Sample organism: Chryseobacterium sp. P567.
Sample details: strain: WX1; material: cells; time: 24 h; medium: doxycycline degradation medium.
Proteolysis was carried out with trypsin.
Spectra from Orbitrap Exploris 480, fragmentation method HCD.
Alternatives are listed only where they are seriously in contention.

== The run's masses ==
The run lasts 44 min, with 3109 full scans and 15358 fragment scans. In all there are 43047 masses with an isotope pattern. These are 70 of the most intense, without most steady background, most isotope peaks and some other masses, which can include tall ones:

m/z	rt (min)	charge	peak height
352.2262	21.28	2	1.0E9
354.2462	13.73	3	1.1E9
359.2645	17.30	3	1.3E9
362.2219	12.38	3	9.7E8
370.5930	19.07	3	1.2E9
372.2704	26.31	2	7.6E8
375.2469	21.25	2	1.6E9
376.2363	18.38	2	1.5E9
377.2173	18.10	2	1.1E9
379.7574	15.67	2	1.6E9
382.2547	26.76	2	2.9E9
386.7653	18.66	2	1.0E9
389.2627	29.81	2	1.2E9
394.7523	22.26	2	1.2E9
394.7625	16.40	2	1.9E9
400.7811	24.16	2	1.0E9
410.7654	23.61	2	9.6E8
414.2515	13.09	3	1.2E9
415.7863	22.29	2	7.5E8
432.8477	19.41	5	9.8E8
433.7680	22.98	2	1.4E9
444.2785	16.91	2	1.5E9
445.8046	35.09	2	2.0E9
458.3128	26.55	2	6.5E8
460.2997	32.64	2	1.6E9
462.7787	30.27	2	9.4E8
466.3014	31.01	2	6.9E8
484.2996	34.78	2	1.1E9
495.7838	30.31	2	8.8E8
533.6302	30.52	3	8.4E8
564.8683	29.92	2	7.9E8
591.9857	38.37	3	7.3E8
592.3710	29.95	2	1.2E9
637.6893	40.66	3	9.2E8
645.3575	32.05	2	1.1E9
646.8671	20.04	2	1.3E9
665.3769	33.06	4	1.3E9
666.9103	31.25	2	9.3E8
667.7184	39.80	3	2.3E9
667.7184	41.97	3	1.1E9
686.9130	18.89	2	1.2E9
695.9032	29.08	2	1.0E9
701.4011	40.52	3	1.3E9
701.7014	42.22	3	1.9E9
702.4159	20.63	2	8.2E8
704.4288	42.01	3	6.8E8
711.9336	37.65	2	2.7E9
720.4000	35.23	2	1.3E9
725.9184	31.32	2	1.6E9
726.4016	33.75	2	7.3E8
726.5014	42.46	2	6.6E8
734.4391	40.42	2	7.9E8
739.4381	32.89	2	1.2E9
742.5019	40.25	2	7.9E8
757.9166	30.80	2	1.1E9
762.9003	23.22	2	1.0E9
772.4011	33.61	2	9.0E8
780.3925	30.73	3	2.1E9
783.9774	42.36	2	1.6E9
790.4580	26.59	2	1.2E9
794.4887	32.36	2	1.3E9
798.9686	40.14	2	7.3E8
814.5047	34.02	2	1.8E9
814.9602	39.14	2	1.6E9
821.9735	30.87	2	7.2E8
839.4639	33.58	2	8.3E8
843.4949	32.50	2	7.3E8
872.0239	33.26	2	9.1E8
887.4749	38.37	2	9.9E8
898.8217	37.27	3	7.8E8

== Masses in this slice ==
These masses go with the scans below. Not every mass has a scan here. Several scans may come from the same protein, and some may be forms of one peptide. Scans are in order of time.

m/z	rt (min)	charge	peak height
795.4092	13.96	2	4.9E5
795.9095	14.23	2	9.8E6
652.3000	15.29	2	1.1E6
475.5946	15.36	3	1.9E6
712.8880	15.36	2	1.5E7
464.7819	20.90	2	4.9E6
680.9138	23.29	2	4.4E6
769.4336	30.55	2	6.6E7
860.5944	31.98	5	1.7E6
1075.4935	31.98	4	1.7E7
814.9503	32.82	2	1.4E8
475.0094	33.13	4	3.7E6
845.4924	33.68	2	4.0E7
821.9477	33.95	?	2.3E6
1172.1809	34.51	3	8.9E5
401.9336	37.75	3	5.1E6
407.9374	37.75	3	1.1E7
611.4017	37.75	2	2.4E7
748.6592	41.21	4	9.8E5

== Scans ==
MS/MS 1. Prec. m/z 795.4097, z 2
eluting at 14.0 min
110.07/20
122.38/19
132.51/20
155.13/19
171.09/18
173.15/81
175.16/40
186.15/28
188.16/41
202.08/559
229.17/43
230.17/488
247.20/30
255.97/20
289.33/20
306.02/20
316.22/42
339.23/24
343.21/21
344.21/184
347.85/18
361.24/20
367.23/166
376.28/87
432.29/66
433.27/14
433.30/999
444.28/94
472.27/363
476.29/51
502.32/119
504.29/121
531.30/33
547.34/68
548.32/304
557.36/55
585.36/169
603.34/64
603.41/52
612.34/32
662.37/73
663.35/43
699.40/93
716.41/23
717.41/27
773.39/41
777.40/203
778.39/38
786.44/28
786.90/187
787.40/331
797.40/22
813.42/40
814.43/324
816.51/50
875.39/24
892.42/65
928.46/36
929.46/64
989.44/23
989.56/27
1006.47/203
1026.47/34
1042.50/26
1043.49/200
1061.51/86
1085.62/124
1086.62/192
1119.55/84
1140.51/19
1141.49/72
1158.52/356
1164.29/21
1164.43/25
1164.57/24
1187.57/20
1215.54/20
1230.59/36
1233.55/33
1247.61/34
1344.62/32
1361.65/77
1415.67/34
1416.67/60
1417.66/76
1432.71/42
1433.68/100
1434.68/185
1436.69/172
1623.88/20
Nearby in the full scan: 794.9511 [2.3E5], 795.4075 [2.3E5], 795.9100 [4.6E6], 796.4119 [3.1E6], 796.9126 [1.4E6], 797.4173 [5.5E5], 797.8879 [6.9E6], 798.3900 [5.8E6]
Top hit: (tmt)-NQINDNDNGK(tmt)
Confidence in the match: 90%
From: Porin (EU348_04595, A0A411DJD0, Chryseobacterium indologenes)
Matched peaks:
- 230.17: tag ion
- 316.22: a1
- 344.21: b1
- 376.28: y1
- 433.30: y2
- 444.28: a2
- 472.27: b2
- 547.34: y3
- 557.36: a3
- 585.36: b3
- 662.37: y4
- 699.40: b4
- 786.90: p-NH3^2
- 787.40: p-NH3^2 isotope
- 797.40: b5-NH3
- 814.43: b5
- 928.46: b6
- 1026.47: b7-NH3
- 1043.49: b7
- 1140.51: b8-NH3

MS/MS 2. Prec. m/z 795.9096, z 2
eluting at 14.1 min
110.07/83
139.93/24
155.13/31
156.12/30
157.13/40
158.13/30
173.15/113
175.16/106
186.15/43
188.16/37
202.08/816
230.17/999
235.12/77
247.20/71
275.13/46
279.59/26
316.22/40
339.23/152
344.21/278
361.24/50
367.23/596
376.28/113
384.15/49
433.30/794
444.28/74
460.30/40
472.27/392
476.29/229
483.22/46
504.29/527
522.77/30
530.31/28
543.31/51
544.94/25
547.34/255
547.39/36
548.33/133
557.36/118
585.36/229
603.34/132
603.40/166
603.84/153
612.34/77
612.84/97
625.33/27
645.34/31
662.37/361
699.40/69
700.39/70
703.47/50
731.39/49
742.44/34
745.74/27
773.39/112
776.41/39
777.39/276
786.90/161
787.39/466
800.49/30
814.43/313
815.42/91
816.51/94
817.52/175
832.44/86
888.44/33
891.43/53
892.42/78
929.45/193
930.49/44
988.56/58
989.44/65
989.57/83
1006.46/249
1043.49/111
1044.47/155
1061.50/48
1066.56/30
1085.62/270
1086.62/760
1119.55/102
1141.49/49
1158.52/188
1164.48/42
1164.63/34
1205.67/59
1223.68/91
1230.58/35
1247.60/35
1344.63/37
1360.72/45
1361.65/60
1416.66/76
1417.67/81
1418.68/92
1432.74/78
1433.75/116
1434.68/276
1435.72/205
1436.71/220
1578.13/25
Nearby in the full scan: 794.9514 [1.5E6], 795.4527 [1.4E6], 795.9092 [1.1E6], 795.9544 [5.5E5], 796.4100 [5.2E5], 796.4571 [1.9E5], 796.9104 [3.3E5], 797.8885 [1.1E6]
Compared with scan 1, this peptide measures about 1.00 Da heavier. The peaks in common include that scan's b2, b3, b4, b5, y1, y2, y3 and y4. Shifted by that mass: scan 1's b6 to 929.45, b7 to 1044.47.
Top hit: (tmt)-NQINDN(deam)DNGK(tmt)
Confidence in the match: 98%
From: Porin (EU348_04595, A0A411DJD0, Chryseobacterium indologenes)
Matched peaks:
- 230.17: tag ion
- 316.22: a1
- 344.21: b1
- 376.28: y1
- 433.30: y2
- 444.28: a2
- 472.27: b2
- 530.31: y3-NH3
- 547.34: y3
- 557.36: a3
- 585.36: b3
- 645.34: y4-NH3
- 662.37: y4
- 699.40: b4
- 777.39: y5
- 786.90: p-H2O^2
- 787.39: p-NH3^2
- 814.43: b5
- 892.42: y6
- 929.45: b6
- 989.44: y7-NH3
- 1006.46: y7
- 1044.47: b7
- 1119.55: y8
- 1141.49: b8-NH3
- 1158.52: b8
- 1230.58: y9-NH3
- 1247.60: y9

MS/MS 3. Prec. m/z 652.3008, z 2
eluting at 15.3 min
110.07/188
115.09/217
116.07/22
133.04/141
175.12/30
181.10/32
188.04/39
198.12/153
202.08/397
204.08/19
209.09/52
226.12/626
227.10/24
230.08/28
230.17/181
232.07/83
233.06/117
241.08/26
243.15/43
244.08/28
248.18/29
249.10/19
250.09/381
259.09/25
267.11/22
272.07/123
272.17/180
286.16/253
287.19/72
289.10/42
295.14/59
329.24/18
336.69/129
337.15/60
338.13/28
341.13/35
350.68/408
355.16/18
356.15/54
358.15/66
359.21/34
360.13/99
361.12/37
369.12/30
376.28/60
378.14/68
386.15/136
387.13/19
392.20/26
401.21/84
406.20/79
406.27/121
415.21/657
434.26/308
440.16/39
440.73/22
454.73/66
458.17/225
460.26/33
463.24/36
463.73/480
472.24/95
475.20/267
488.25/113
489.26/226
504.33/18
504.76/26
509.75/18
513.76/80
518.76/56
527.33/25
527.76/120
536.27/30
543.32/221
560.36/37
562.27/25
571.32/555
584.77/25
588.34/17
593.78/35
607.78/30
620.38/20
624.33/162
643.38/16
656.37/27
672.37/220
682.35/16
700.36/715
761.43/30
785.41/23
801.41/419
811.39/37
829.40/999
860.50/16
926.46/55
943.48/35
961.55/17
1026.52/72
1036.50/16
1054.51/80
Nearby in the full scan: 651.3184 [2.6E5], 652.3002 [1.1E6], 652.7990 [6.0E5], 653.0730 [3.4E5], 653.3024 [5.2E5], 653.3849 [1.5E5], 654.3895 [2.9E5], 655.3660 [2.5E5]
Top hit: (tmt)-GFHEEPQC(cam)A
Confidence in the match: 99%
From: 4Fe-4S dicluster domain-containing protein (EG352_01620, A0A1Z3VZB9, Chryseobacterium indologenes)
Matched peaks:
- 110.07: H immonium
- 133.04: C(cam) immonium
- 198.12: int PQ-CO
- 209.09: int EP-H2O
- 226.12: int PQ
- 227.10: int EP
- 230.17: tag ion
- 232.07: y2-H2O
- 241.08: int EE-H2O
- 249.10: int HE-H2O
- 250.09: y2
- 259.09: int EE
- 267.11: int HE
- 287.19: b1
- 289.10: int QC(cam)
- 337.15: int EPQ-H2O
- 338.13: int EEP-H2O
- 350.68: b4^2
- 355.16: int EPQ
- 356.15: int EEP
- 360.13: y3-H2O
- 361.12: y3-NH3
- 378.14: y3
- 386.15: int PQC(cam)
- 406.20: b5-H2O^2
- 406.27: a2
- 415.21: b5^2
- 434.26: b2
- 454.73: b6-H2O^2
- 458.17: y4-NH3
- 463.73: b6^2
- 475.20: y4
- 518.76: b7-H2O^2
- 527.76: b7^2
- 543.32: a3
- 571.32: b3
- 607.78: b8^2
- 672.37: a4
- 682.35: b4-H2O
- 700.36: b4
- 801.41: a5
- 811.39: b5-H2O
- 829.40: b5
- 926.46: b6
- 1026.52: a7
- 1036.50: b7-H2O
- 1054.51: b7

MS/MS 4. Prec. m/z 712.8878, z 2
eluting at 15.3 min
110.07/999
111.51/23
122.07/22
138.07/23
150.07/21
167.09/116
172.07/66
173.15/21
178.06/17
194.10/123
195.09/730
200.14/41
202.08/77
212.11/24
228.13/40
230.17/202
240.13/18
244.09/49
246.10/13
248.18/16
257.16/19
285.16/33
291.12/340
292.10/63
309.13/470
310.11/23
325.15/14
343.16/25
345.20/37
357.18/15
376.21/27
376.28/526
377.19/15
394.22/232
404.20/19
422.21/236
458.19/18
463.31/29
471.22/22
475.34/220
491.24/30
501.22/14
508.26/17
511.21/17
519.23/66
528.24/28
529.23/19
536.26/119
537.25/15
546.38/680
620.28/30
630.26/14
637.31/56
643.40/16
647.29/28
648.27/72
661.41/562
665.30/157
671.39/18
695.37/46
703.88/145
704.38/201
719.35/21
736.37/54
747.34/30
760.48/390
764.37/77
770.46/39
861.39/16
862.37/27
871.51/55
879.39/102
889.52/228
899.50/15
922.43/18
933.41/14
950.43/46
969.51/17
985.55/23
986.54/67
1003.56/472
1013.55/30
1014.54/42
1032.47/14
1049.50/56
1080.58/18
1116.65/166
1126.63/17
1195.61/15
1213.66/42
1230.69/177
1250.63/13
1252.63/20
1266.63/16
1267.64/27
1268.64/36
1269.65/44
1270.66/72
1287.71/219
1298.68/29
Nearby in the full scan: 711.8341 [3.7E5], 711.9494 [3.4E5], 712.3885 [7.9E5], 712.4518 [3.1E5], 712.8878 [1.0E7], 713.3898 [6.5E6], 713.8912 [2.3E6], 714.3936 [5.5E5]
Top hit: HGNINEVDAVK(tmt)
Confidence in the match: 99%
From: Type VI secretion system contractile sheath protein TssC (AOB46_20800, A0A0N0IU16, Chryseobacterium indologenes)
Matched peaks:
- 110.07: H immonium
- 167.09: a2
- 172.07: int GN
- 195.09: b2
- 200.14: int NI-CO
- 228.13: int NI
- 230.17: tag ion
- 244.09: int NE
- 285.16: int GNI
- 291.12: b3-H2O
- 292.10: b3-NH3
- 309.13: b3
- 325.15: int NEV-H2O
- 343.16: int NEV
- 357.18: int INE
- 376.28: y1
- 394.22: a4
- 404.20: b4-H2O
- 422.21: b4
- 458.19: int NEVD
- 471.22: int NINE
- 475.34: y2
- 508.26: a5
- 519.23: b5-NH3
- 536.26: b5
- 546.38: y3
- 637.31: a6
- 643.40: y4-H2O
- 647.29: b6-H2O
- 648.27: b6-NH3
- 661.41: y4
- 665.30: b6
- 703.88: p-H2O^2
- 704.38: p-NH3^2
- 736.37: a7
- 747.34: b7-NH3
- 760.48: y5
- 764.37: b7
- 861.39: b8-H2O
- 862.37: b8-NH3
- 871.51: y6-H2O
- 879.39: b8
- 889.52: y6
- 922.43: a9
- 933.41: b9-NH3
- 950.43: b9
- 985.55: y7-H2O
- 986.54: y7-NH3
- 1003.56: y7
- 1032.47: b10-NH3
- 1049.50: b10
- 1116.65: y8
- 1213.66: y9-NH3
- 1230.69: y9
- 1287.71: y10

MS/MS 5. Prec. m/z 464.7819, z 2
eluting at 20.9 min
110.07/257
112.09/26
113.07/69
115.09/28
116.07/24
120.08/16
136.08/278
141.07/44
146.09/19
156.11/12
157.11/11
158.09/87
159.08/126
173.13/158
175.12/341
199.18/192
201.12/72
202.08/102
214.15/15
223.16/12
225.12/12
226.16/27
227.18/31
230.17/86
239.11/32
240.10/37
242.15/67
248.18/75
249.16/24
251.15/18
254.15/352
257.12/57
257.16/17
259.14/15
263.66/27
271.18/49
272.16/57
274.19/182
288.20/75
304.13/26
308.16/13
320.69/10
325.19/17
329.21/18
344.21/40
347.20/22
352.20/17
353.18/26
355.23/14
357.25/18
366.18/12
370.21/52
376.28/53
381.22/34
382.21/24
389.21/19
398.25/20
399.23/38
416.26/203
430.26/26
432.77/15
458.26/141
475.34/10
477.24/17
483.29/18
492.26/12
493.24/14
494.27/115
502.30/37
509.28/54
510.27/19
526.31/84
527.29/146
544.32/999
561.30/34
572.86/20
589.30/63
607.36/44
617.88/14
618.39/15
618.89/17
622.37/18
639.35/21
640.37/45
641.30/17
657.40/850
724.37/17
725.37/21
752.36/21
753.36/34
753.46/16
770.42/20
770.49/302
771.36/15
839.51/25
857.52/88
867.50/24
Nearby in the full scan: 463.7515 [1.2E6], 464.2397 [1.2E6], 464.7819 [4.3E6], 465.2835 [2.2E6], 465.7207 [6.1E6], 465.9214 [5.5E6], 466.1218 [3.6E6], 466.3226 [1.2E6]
Top hit: ASLIQQIR
Confidence in the match: 99%
From: Bifunctional metallophosphatase/5'-nucleotidase (EU348_14815, A0A411DPV0, Chryseobacterium indologenes)
Matched peaks:
- 112.09: R-NH3 immonium
- 141.07: b2-H2O
- 157.11: y1-H2O
- 158.09: y1-NH3
- 159.08: b2
- 173.13: int SL-CO
- 175.12: y1
- 199.18: int LI-CO
- 201.12: int SL
- 214.15: int IQ-CO
- 227.18: int LI
- 242.15: int IQ
- 254.15: b3-H2O
- 257.12: int QQ
- 271.18: y2-NH3
- 272.16: b3
- 288.20: y2
- 329.21: y5^2
- 355.23: int LIQ
- 370.21: int IQQ
- 398.25: y3-H2O
- 399.23: y3-NH3
- 416.26: y3
- 483.29: int LIQQ
- 526.31: y4-H2O
- 527.29: y4-NH3
- 544.32: y4
- 640.37: y5-NH3
- 657.40: y5
- 753.46: y6-NH3
- 770.49: y6
- 839.51: y7-H2O
- 857.52: y7

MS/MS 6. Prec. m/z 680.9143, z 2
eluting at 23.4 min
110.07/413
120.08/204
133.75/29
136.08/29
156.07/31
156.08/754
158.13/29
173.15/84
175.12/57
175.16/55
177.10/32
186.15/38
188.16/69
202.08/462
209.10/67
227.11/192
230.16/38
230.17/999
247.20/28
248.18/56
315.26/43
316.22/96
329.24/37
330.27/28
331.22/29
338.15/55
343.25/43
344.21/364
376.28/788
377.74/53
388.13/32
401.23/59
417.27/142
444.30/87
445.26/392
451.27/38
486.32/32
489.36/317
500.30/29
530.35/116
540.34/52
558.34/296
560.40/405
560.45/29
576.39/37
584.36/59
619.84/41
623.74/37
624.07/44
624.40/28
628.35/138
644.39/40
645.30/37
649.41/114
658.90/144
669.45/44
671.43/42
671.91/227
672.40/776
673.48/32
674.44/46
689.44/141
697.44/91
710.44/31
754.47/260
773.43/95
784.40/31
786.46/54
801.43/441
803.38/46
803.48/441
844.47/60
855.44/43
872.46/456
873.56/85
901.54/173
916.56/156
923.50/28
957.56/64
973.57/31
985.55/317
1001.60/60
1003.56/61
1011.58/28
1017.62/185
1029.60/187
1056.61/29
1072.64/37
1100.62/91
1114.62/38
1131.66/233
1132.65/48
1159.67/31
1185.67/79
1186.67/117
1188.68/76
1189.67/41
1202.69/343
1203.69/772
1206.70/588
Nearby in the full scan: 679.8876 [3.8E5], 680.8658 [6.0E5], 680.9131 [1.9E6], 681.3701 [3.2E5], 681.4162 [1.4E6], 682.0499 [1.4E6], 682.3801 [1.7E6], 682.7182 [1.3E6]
Top hit: (tmt)-NTINEAIK(tmt)
Confidence in the match: 99%
From: GatB/YqeY domain-containing protein (EU348_19545, A0A411DSA0, Chryseobacterium indologenes)
Matched peaks:
- 230.17: tag ion
- 316.22: a1
- 344.21: b1
- 376.28: y1
- 417.27: a2
- 445.26: b2
- 489.36: y2
- 500.30: y7-H2O^2
- 530.35: a3
- 540.34: b3-H2O
- 558.34: b3
- 560.40: y3
- 671.43: y4-H2O
- 671.91: p-H2O^2
- 689.44: y4
- 773.43: a5
- 784.40: b5-NH3
- 786.46: y5-NH3
- 801.43: b5
- 803.48: y5
- 844.47: a6
- 855.44: b6-NH3
- 872.46: b6
- 916.56: y6
- 985.55: b7
- 1017.62: y7

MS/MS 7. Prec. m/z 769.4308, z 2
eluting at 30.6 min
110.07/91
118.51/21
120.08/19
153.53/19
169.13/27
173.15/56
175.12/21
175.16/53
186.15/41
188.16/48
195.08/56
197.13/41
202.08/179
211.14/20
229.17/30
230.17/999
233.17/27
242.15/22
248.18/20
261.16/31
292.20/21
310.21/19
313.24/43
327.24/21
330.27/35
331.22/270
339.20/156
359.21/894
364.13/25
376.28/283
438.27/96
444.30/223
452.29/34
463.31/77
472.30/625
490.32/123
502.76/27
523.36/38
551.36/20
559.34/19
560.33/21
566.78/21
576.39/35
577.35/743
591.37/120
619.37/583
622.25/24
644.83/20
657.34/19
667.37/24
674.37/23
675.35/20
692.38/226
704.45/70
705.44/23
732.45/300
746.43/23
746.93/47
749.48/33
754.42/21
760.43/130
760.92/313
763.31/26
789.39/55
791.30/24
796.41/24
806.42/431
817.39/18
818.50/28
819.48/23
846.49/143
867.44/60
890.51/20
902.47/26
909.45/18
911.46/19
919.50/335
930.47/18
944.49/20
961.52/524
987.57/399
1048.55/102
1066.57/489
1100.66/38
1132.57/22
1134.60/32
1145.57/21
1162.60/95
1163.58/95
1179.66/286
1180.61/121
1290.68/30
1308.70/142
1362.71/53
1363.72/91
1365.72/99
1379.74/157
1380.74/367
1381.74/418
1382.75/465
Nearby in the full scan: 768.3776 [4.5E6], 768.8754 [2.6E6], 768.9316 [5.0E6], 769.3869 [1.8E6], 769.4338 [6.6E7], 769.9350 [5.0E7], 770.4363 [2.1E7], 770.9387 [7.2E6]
Top hit: (tmt)-EIFLNDSNK(tmt)
Confidence in the match: 90%
From: Type VI secretion system contractile sheath protein TssC (AOB46_20800, A0A0N0IU16, Chryseobacterium indologenes)
Matched peaks:
- 120.08: F immonium
- 230.17: tag ion
- 233.17: int IF-CO
- 261.16: int IF
- 331.22: a1
- 359.21: b1
- 376.28: y1
- 444.30: a2
- 472.30: b2
- 490.32: y2
- 559.34: y3-H2O
- 560.33: y3-NH3
- 577.35: y3
- 591.37: a3
- 619.37: b3
- 674.37: y4-H2O
- 675.35: y4-NH3
- 692.38: y4
- 704.45: a4
- 732.45: b4
- 760.43: p-H2O^2
- 760.92: p-NH3^2
- 789.39: y5-NH3
- 806.42: y5
- 818.50: a5
- 846.49: b5
- 902.47: y6-NH3
- 919.50: y6
- 944.49: b6-NH3
- 961.52: b6
- 1048.55: b7
- 1066.57: y7
- 1134.60: a8
- 1145.57: b8-NH3
- 1162.60: b8
- 1179.66: y8

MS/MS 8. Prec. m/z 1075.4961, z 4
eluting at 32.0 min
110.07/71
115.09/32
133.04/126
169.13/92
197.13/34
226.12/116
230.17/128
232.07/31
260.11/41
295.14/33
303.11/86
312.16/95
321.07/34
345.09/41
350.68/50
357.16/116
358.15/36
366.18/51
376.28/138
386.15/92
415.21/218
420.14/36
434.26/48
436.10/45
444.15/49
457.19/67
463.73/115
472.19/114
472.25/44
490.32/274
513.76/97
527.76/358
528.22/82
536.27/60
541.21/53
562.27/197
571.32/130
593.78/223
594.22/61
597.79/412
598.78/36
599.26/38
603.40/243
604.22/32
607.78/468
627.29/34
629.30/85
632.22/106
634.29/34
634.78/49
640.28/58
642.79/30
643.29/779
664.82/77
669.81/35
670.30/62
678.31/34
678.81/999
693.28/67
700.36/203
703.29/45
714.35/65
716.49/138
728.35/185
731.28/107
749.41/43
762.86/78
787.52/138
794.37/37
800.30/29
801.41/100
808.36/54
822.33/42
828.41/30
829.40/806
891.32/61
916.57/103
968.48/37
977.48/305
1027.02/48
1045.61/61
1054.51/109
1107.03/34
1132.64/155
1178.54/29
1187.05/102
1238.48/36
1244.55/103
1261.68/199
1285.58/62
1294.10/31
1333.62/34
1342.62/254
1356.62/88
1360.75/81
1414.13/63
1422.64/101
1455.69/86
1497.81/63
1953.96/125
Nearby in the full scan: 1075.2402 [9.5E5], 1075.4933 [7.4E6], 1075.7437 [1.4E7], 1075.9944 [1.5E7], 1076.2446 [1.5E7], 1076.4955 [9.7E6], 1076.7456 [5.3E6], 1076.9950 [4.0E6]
Against scan 3, this peptide measures about 2995.37 Da heavier. The peaks in common include scan 3's b4, b4^2, b5, b5^2, b6^2, b7, b7^2 and b8^2.
Top hit: (tmt)-GFHEEPQC(cam)AAVC(cam)PVDC(cam)C(cam)VPDEDHVESEEALLNK(tmt)
Confidence in the match: 99%
From: 4Fe-4S dicluster domain-containing protein (EG352_01620, A0A1Z3VZB9, Chryseobacterium indologenes)
Matched peaks:
- 110.07: H immonium
- 133.04: C(cam) immonium
- 169.13: int PV-CO
- 197.13: int PV
- 226.12: int PQ
- 230.17: tag ion
- 232.07: int C(cam)A
- 260.11: int VC(cam)
- 303.11: int C(cam)AA
- 312.16: int PVD
- 321.07: int C(cam)C(cam)
- 350.68: b4^2
- 357.16: int VC(cam)P
- 366.18: int HVE
- 376.28: y1
- 386.15: int PQC(cam)
- 415.21: b5^2
- 420.14: int C(cam)C(cam)V
- 434.26: b2
- 436.10: int DC(cam)C(cam)
- 457.19: int PQC(cam)A
- 463.73: b6^2
- 472.19: int C(cam)PVD
- 490.32: y2
- 527.76: b7^2
- 528.22: int PQC(cam)AA
- 571.32: b3
- 594.22: int PDEDH
- 599.26: b8-NH3^2
- 603.40: y3
- 607.78: b8^2
- 627.29: int PQC(cam)AAV
- 632.22: int PVDC(cam)C(cam)
- 634.29: b9-H2O^2
- 634.78: b9-NH3^2
- 643.29: b9^2
- 669.81: b10-H2O^2
- 670.30: b10-NH3^2
- 678.81: b10^2
- 693.28: int PDEDHV
- 700.36: b4
- 716.49: y4
- 728.35: b11^2
- 731.28: int PVDC(cam)C(cam)V
- 749.41: y11^2
- 787.52: y5
- 801.41: a5
- 808.36: b12^2
- 829.40: b5
- 916.57: y6
- 968.48: y15-H2O^2
- 977.48: y15^2
- 1027.02: y16^2
- 1045.61: y7
- 1054.51: b7
- 1107.03: y17^2
- 1132.64: y8
- 1178.54: y18-NH3^2
- 1187.05: y18^2
- 1244.55: y19^2
- 1261.68: y9
- 1285.58: b9
- 1294.10: y20^2
- 1333.62: y21-H2O^2
- 1342.62: y21^2
- 1356.62: b10
- 1360.75: y10
- 1414.13: y22-NH3^2
- 1422.64: y22^2
- 1455.69: b11
- 1497.81: y11
- 1953.96: y15

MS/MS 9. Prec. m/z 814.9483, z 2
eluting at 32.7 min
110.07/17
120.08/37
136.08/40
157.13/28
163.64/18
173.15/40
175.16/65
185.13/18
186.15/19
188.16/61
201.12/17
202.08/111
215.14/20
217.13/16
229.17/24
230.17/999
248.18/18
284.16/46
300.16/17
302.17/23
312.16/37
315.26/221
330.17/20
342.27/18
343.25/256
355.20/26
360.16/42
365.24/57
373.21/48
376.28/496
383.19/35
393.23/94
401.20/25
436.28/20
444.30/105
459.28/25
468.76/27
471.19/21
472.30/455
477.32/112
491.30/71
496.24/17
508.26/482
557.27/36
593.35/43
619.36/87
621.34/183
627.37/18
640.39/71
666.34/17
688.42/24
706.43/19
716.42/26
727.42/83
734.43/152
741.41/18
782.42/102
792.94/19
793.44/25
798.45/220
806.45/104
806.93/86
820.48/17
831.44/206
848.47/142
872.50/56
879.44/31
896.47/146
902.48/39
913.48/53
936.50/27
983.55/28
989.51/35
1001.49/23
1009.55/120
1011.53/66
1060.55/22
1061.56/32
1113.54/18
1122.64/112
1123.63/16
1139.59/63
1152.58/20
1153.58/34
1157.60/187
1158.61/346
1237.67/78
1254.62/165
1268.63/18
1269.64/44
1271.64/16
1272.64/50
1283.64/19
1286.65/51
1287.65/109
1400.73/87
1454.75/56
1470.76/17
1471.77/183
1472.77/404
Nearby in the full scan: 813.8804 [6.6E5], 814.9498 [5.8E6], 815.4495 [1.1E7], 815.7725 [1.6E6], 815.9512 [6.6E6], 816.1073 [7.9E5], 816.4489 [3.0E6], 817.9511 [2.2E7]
Top hit: (tmt)-IEPFDASYTK(tmt)
Confidence in the match: 99%
From: Bifunctional metallophosphatase/5'-nucleotidase (EU348_14815, A0A411DPV0, Chryseobacterium indologenes)
Matched peaks:
- 120.08: F immonium
- 136.08: Y immonium
- 230.17: tag ion
- 315.26: a1
- 343.25: b1
- 360.16: int PFD
- 376.28: y1
- 444.30: a2
- 472.30: b2
- 477.32: y2
- 640.39: y3
- 688.42: a4
- 716.42: b4
- 727.42: y4
- 798.45: y5
- 831.44: b5
- 902.48: b6
- 913.48: y6
- 989.51: b7
- 1060.55: y7
- 1139.59: y8-H2O
- 1152.58: b8
- 1157.60: y8
- 1268.63: y9-H2O
- 1286.65: y9

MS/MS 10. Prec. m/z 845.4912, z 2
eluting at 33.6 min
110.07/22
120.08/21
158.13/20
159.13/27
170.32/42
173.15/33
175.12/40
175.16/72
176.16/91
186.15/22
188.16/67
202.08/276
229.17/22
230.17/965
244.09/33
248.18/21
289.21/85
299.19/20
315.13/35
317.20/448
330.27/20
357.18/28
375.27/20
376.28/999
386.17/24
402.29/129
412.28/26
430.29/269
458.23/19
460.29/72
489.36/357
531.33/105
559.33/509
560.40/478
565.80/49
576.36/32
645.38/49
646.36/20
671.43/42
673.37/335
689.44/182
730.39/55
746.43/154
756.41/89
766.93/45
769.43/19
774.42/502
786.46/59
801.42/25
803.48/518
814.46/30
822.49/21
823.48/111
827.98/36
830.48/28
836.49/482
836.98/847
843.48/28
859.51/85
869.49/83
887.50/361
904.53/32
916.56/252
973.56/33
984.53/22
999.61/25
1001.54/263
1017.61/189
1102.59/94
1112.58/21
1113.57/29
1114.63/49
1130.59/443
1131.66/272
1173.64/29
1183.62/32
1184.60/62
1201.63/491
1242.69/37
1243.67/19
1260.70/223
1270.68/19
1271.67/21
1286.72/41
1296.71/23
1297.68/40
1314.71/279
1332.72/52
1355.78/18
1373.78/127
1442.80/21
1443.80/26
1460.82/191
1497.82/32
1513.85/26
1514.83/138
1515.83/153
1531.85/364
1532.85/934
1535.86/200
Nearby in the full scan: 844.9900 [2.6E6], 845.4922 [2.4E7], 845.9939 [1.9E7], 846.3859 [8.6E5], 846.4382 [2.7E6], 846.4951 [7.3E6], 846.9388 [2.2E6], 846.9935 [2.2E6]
Relative to scan 6, the neutral mass is about 329.15 Da heavier. The peaks in common include scan 6's y1, y2, y3, y4, y5, y6 and y7. Moved by the same mass: scan 6's b1 to 673.37 (b4 here), b2 to 774.42 (b5 here), b3 to 887.50 (b6 here), b5 to 1130.59 (b8 here), b6 to 1201.63 (b9 here).
Top hit: (tmt)-SLENTINEAIK(tmt)
Confidence in the match: 99%
From: GatB/YqeY domain-containing protein (EU348_19545, A0A411DSA0, Chryseobacterium indologenes)
Matched peaks:
- 230.17: tag ion
- 244.09: int EN
- 289.21: a1
- 315.13: int NEA
- 317.20: b1
- 357.18: int LEN
- 376.28: y1
- 402.29: a2
- 412.28: b2-H2O
- 430.29: b2
- 458.23: int LENT
- 489.36: y2
- 531.33: a3
- 559.33: b3
- 560.40: y3
- 645.38: a4
- 671.43: y4-H2O
- 673.37: b4
- 689.44: y4
- 746.43: a5
- 756.41: b5-H2O
- 774.42: b5
- 786.46: y5-NH3
- 803.48: y5
- 836.49: p-H2O^2
- 836.98: p-NH3^2
- 859.51: a6
- 869.49: b6-H2O
- 887.50: b6
- 916.56: y6
- 973.56: a7
- 984.53: b7-NH3
- 999.61: y7-H2O
- 1001.54: b7
- 1017.61: y7
- 1102.59: a8
- 1112.58: b8-H2O
- 1113.57: b8-NH3
- 1114.63: y8-NH3
- 1130.59: b8
- 1131.66: y8
- 1173.64: a9
- 1183.62: b9-H2O
- 1184.60: b9-NH3
- 1201.63: b9
- 1242.69: y9-H2O
- 1243.67: y9-NH3
- 1260.70: y9
- 1286.72: a10
- 1296.71: b10-H2O
- 1297.68: b10-NH3
- 1314.71: b10
- 1355.78: y10-H2O
- 1373.78: y10

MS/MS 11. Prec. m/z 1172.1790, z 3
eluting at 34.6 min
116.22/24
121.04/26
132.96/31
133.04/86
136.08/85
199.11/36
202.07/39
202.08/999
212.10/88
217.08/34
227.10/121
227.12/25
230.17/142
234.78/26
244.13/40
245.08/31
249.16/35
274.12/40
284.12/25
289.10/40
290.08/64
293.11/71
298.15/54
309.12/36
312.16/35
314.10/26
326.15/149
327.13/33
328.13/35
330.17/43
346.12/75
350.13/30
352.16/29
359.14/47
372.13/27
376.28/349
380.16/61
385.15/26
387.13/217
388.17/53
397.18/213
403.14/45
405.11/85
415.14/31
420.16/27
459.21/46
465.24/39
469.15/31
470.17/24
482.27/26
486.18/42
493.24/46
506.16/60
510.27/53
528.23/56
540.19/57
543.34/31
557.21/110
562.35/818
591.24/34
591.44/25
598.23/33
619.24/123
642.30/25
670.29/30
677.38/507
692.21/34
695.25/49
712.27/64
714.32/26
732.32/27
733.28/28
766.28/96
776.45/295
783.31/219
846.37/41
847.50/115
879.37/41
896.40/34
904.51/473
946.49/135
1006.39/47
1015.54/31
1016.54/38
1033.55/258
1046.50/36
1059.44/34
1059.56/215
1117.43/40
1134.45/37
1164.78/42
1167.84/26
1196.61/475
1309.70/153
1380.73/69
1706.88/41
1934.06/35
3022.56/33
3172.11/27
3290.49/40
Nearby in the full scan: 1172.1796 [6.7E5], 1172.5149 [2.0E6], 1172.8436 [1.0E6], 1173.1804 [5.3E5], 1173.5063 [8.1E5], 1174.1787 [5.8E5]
Top hit: ITDEC(cam)INC(cam)GAC(cam)EPEC(cam)PNNAIYEGAVDWK(tmt)
Confidence in the match: 99%
From: 4Fe-4S dicluster domain-containing protein (EG352_01620, A0A1Z3VZB9, Chryseobacterium indologenes)
Matched peaks:
- 133.04: C(cam) immonium
- 136.08: Y immonium
- 199.11: int EP-CO
- 212.10: int PN
- 217.08: int TD
- 227.10: int EP
- 230.17: tag ion
- 245.08: int DE
- 274.12: int C(cam)I
- 289.10: int C(cam)GA
- 290.08: int EC(cam)
- 293.11: int YE
- 312.16: b3-H2O
- 326.15: int PNN
- 330.17: b3
- 346.12: int TDE
- 350.13: int YEG
- 372.13: int C(cam)PN
- 376.28: y1
- 387.13: int C(cam)EP
- 388.17: int C(cam)IN
- 397.18: int PNNA
- 403.14: int NC(cam)GA
- 405.11: int DEC(cam)
- 459.21: b4
- 486.18: int C(cam)PNN
- 506.16: int TDEC(cam)
- 510.27: int PNNAI
- 562.35: y2
- 591.24: a5
- 598.23: int PEC(cam)PN
- 619.24: b5
- 677.38: y3
- 712.27: int PEC(cam)PNN
- 714.32: b6-H2O
- 732.32: b6
- 776.45: y4
- 846.37: b7
- 904.51: y6
- 1006.39: b8
- 1015.54: y7-H2O
- 1016.54: y7-H2O isotope
- 1033.55: y7
- 1046.50: y16^2
- 1117.43: b10-NH3
- 1134.45: b10
- 1196.61: y8
- 1309.70: y9
- 1380.73: y10

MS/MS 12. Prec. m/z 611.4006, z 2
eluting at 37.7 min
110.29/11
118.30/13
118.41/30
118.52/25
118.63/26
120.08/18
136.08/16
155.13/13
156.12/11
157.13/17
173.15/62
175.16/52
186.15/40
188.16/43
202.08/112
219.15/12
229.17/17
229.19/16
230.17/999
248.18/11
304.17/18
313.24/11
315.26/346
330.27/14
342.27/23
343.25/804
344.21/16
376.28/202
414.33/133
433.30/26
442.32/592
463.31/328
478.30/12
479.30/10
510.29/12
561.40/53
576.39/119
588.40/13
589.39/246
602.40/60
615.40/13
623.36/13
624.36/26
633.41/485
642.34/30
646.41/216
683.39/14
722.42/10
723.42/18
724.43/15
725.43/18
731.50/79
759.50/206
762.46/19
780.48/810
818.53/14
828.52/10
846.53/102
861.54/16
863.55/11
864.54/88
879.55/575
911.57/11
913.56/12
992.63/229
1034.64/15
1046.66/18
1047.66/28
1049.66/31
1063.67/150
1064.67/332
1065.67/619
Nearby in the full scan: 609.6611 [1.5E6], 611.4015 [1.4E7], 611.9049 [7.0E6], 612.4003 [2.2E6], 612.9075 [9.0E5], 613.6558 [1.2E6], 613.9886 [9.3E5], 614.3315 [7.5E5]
Top hit: (tmt)-LVFGLSK(tmt)
Confidence in the match: 95%
From: Porin (EU348_04595, A0A411DJD0, Chryseobacterium indologenes)
Matched peaks:
- 120.08: F immonium
- 230.17: tag ion
- 304.17: int VFG
- 315.26: a1
- 343.25: b1
- 376.28: y1
- 414.33: a2
- 442.32: b2
- 463.31: y2
- 561.40: a3
- 576.39: y3
- 589.39: b3
- 602.40: p-H2O^2
- 615.40: y4-H2O
- 633.41: y4
- 646.41: b4
- 731.50: a5
- 759.50: b5
- 762.46: y5-H2O
- 780.48: y5
- 818.53: a6
- 828.52: b6-H2O
- 846.53: b6
- 861.54: y6-H2O
- 879.55: y6

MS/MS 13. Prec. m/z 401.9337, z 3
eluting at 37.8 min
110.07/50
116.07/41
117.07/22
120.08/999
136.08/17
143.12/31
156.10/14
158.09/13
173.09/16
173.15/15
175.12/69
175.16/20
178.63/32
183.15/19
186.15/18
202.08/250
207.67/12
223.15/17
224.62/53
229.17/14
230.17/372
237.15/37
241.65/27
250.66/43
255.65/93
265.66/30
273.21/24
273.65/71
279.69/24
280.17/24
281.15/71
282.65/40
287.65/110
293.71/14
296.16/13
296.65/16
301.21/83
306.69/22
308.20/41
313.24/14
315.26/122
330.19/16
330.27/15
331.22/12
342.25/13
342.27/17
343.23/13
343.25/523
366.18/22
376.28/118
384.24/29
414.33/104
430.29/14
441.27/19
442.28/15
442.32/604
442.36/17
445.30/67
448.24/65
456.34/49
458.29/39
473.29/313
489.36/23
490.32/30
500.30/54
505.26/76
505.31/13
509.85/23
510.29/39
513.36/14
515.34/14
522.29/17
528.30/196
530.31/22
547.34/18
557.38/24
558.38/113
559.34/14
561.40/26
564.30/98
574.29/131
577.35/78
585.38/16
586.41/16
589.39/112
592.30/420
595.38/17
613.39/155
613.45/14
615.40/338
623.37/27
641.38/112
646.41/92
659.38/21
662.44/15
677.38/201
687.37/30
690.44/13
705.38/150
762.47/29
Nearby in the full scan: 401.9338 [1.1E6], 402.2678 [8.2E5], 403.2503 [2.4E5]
Relative to scan 12, the neutral mass is about 18.01 Da lighter. The peaks in common include scan 12's b1, b2, b3, b4 and y1. Shifted by that mass: scan 12's y2 to 445.30, y3 to 558.38, y4 to 615.40, y5 to 762.47.
Top hit: (tmt)-LVFGLS(-h2o)K(tmt)
Confidence in the match: 90%
From: Porin (EU348_04595, A0A411DJD0, Chryseobacterium indologenes)
Matched peaks:
- 120.08: F immonium
- 223.15: y2^2
- 230.17: tag ion
- 279.69: y3^2
- 308.20: y4^2
- 315.26: a1
- 343.25: b1
- 376.28: y1
- 414.33: a2
- 442.32: b2
- 445.30: y2
- 558.38: y3
- 561.40: a3
- 589.39: b3
- 615.40: y4
- 646.41: b4
- 762.47: y5

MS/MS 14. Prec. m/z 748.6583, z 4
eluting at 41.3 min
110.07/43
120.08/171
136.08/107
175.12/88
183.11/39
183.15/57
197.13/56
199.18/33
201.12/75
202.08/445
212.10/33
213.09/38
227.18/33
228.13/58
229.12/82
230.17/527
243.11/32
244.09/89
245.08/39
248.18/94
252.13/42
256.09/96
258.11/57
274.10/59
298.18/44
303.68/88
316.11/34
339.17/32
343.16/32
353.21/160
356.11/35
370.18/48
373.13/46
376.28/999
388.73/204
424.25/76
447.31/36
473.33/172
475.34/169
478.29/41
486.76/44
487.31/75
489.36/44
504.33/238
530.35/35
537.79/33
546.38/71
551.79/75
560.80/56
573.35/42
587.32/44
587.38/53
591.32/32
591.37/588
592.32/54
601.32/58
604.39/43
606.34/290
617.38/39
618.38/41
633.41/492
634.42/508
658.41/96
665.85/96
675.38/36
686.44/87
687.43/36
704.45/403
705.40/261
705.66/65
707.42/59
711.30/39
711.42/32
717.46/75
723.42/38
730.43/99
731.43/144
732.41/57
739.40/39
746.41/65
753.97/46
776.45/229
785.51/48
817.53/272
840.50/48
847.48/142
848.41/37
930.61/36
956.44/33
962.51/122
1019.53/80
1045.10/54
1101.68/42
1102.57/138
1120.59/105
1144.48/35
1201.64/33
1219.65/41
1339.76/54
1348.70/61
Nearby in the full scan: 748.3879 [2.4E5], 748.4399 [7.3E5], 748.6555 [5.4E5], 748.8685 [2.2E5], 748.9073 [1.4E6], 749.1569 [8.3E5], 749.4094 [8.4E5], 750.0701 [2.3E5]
Top hit: no peptide assigned

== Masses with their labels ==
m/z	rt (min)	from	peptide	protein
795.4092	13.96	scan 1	(tmt)-NQINDNDNGK(tmt)	Porin (A0A411DJD0)
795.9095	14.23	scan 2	(tmt)-NQINDN(deam)DNGK(tmt)	Porin (A0A411DJD0)
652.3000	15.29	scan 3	(tmt)-GFHEEPQC(cam)A	4Fe-4S dicluster domain-containing protein (A0A1Z3VZB9)
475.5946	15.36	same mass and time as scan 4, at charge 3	HGNINEVDAVK(tmt)	Type VI secretion system contractile sheath protein TssC (A0A0N0IU16)
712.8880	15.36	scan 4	HGNINEVDAVK(tmt)	Type VI secretion system contractile sheath protein TssC (A0A0N0IU16)
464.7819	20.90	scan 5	ASLIQQIR	Bifunctional metallophosphatase/5'-nucleotidase (A0A411DPV0)
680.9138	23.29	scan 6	(tmt)-NTINEAIK(tmt)	GatB/YqeY domain-containing protein (A0A411DSA0)
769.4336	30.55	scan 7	(tmt)-EIFLNDSNK(tmt)	Type VI secretion system contractile sheath protein TssC (A0A0N0IU16)
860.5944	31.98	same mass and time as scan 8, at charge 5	(tmt)-GFHEEPQC(cam)AAVC(cam)PVDC(cam)C(cam)VPDEDHVESEEALLNK(tmt)	4Fe-4S dicluster domain-containing protein (A0A1Z3VZB9)
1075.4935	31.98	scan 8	(tmt)-GFHEEPQC(cam)AAVC(cam)PVDC(cam)C(cam)VPDEDHVESEEALLNK(tmt)	4Fe-4S dicluster domain-containing protein (A0A1Z3VZB9)
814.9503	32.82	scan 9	(tmt)-IEPFDASYTK(tmt)	Bifunctional metallophosphatase/5'-nucleotidase (A0A411DPV0)
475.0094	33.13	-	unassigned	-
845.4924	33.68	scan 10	(tmt)-SLENTINEAIK(tmt)	GatB/YqeY domain-containing protein (A0A411DSA0)
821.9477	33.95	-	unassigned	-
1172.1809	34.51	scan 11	ITDEC(cam)INC(cam)GAC(cam)EPEC(cam)PNNAIYEGAVDWK(tmt)	4Fe-4S dicluster domain-containing protein (A0A1Z3VZB9)
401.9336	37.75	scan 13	(tmt)-LVFGLS(-h2o)K(tmt)	Porin (A0A411DJD0)
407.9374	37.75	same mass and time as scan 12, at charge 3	(tmt)-LVFGLSK(tmt)	Porin (A0A411DJD0)
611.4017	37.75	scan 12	(tmt)-LVFGLSK(tmt)	Porin (A0A411DJD0)
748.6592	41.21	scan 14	unassigned	-

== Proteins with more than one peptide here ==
- Scans 1, 2, 12 and 13: 2 peptides of Porin (EU348_04595, A0A411DJD0, Chryseobacterium indologenes). These scans cover residues 203-212 and 218-224 of its 387 residues.
- Scans 3, 8 and 11: 3 peptides of 4Fe-4S dicluster domain-containing protein (EG352_01620, A0A1Z3VZB9, Chryseobacterium indologenes). These scans cover residues 5-32 and 77-109 of its 116 residues.
- Scans 4 and 7: 2 peptides of Type VI secretion system contractile sheath protein TssC (AOB46_20800, A0A0N0IU16, Chryseobacterium indologenes). These scans cover residues 59-67 and 293-303 of its 454 residues.
- Scans 5 and 9: 2 peptides of Bifunctional metallophosphatase/5'-nucleotidase (EU348_14815, A0A411DPV0, Chryseobacterium indologenes). These scans cover residues 52-61 and 72-79 of its 316 residues.
- Scans 6 and 10: 2 peptides of GatB/YqeY domain-containing protein (EU348_19545, A0A411DSA0, Chryseobacterium indologenes). These scans cover residues 2-12 of its 148 residues.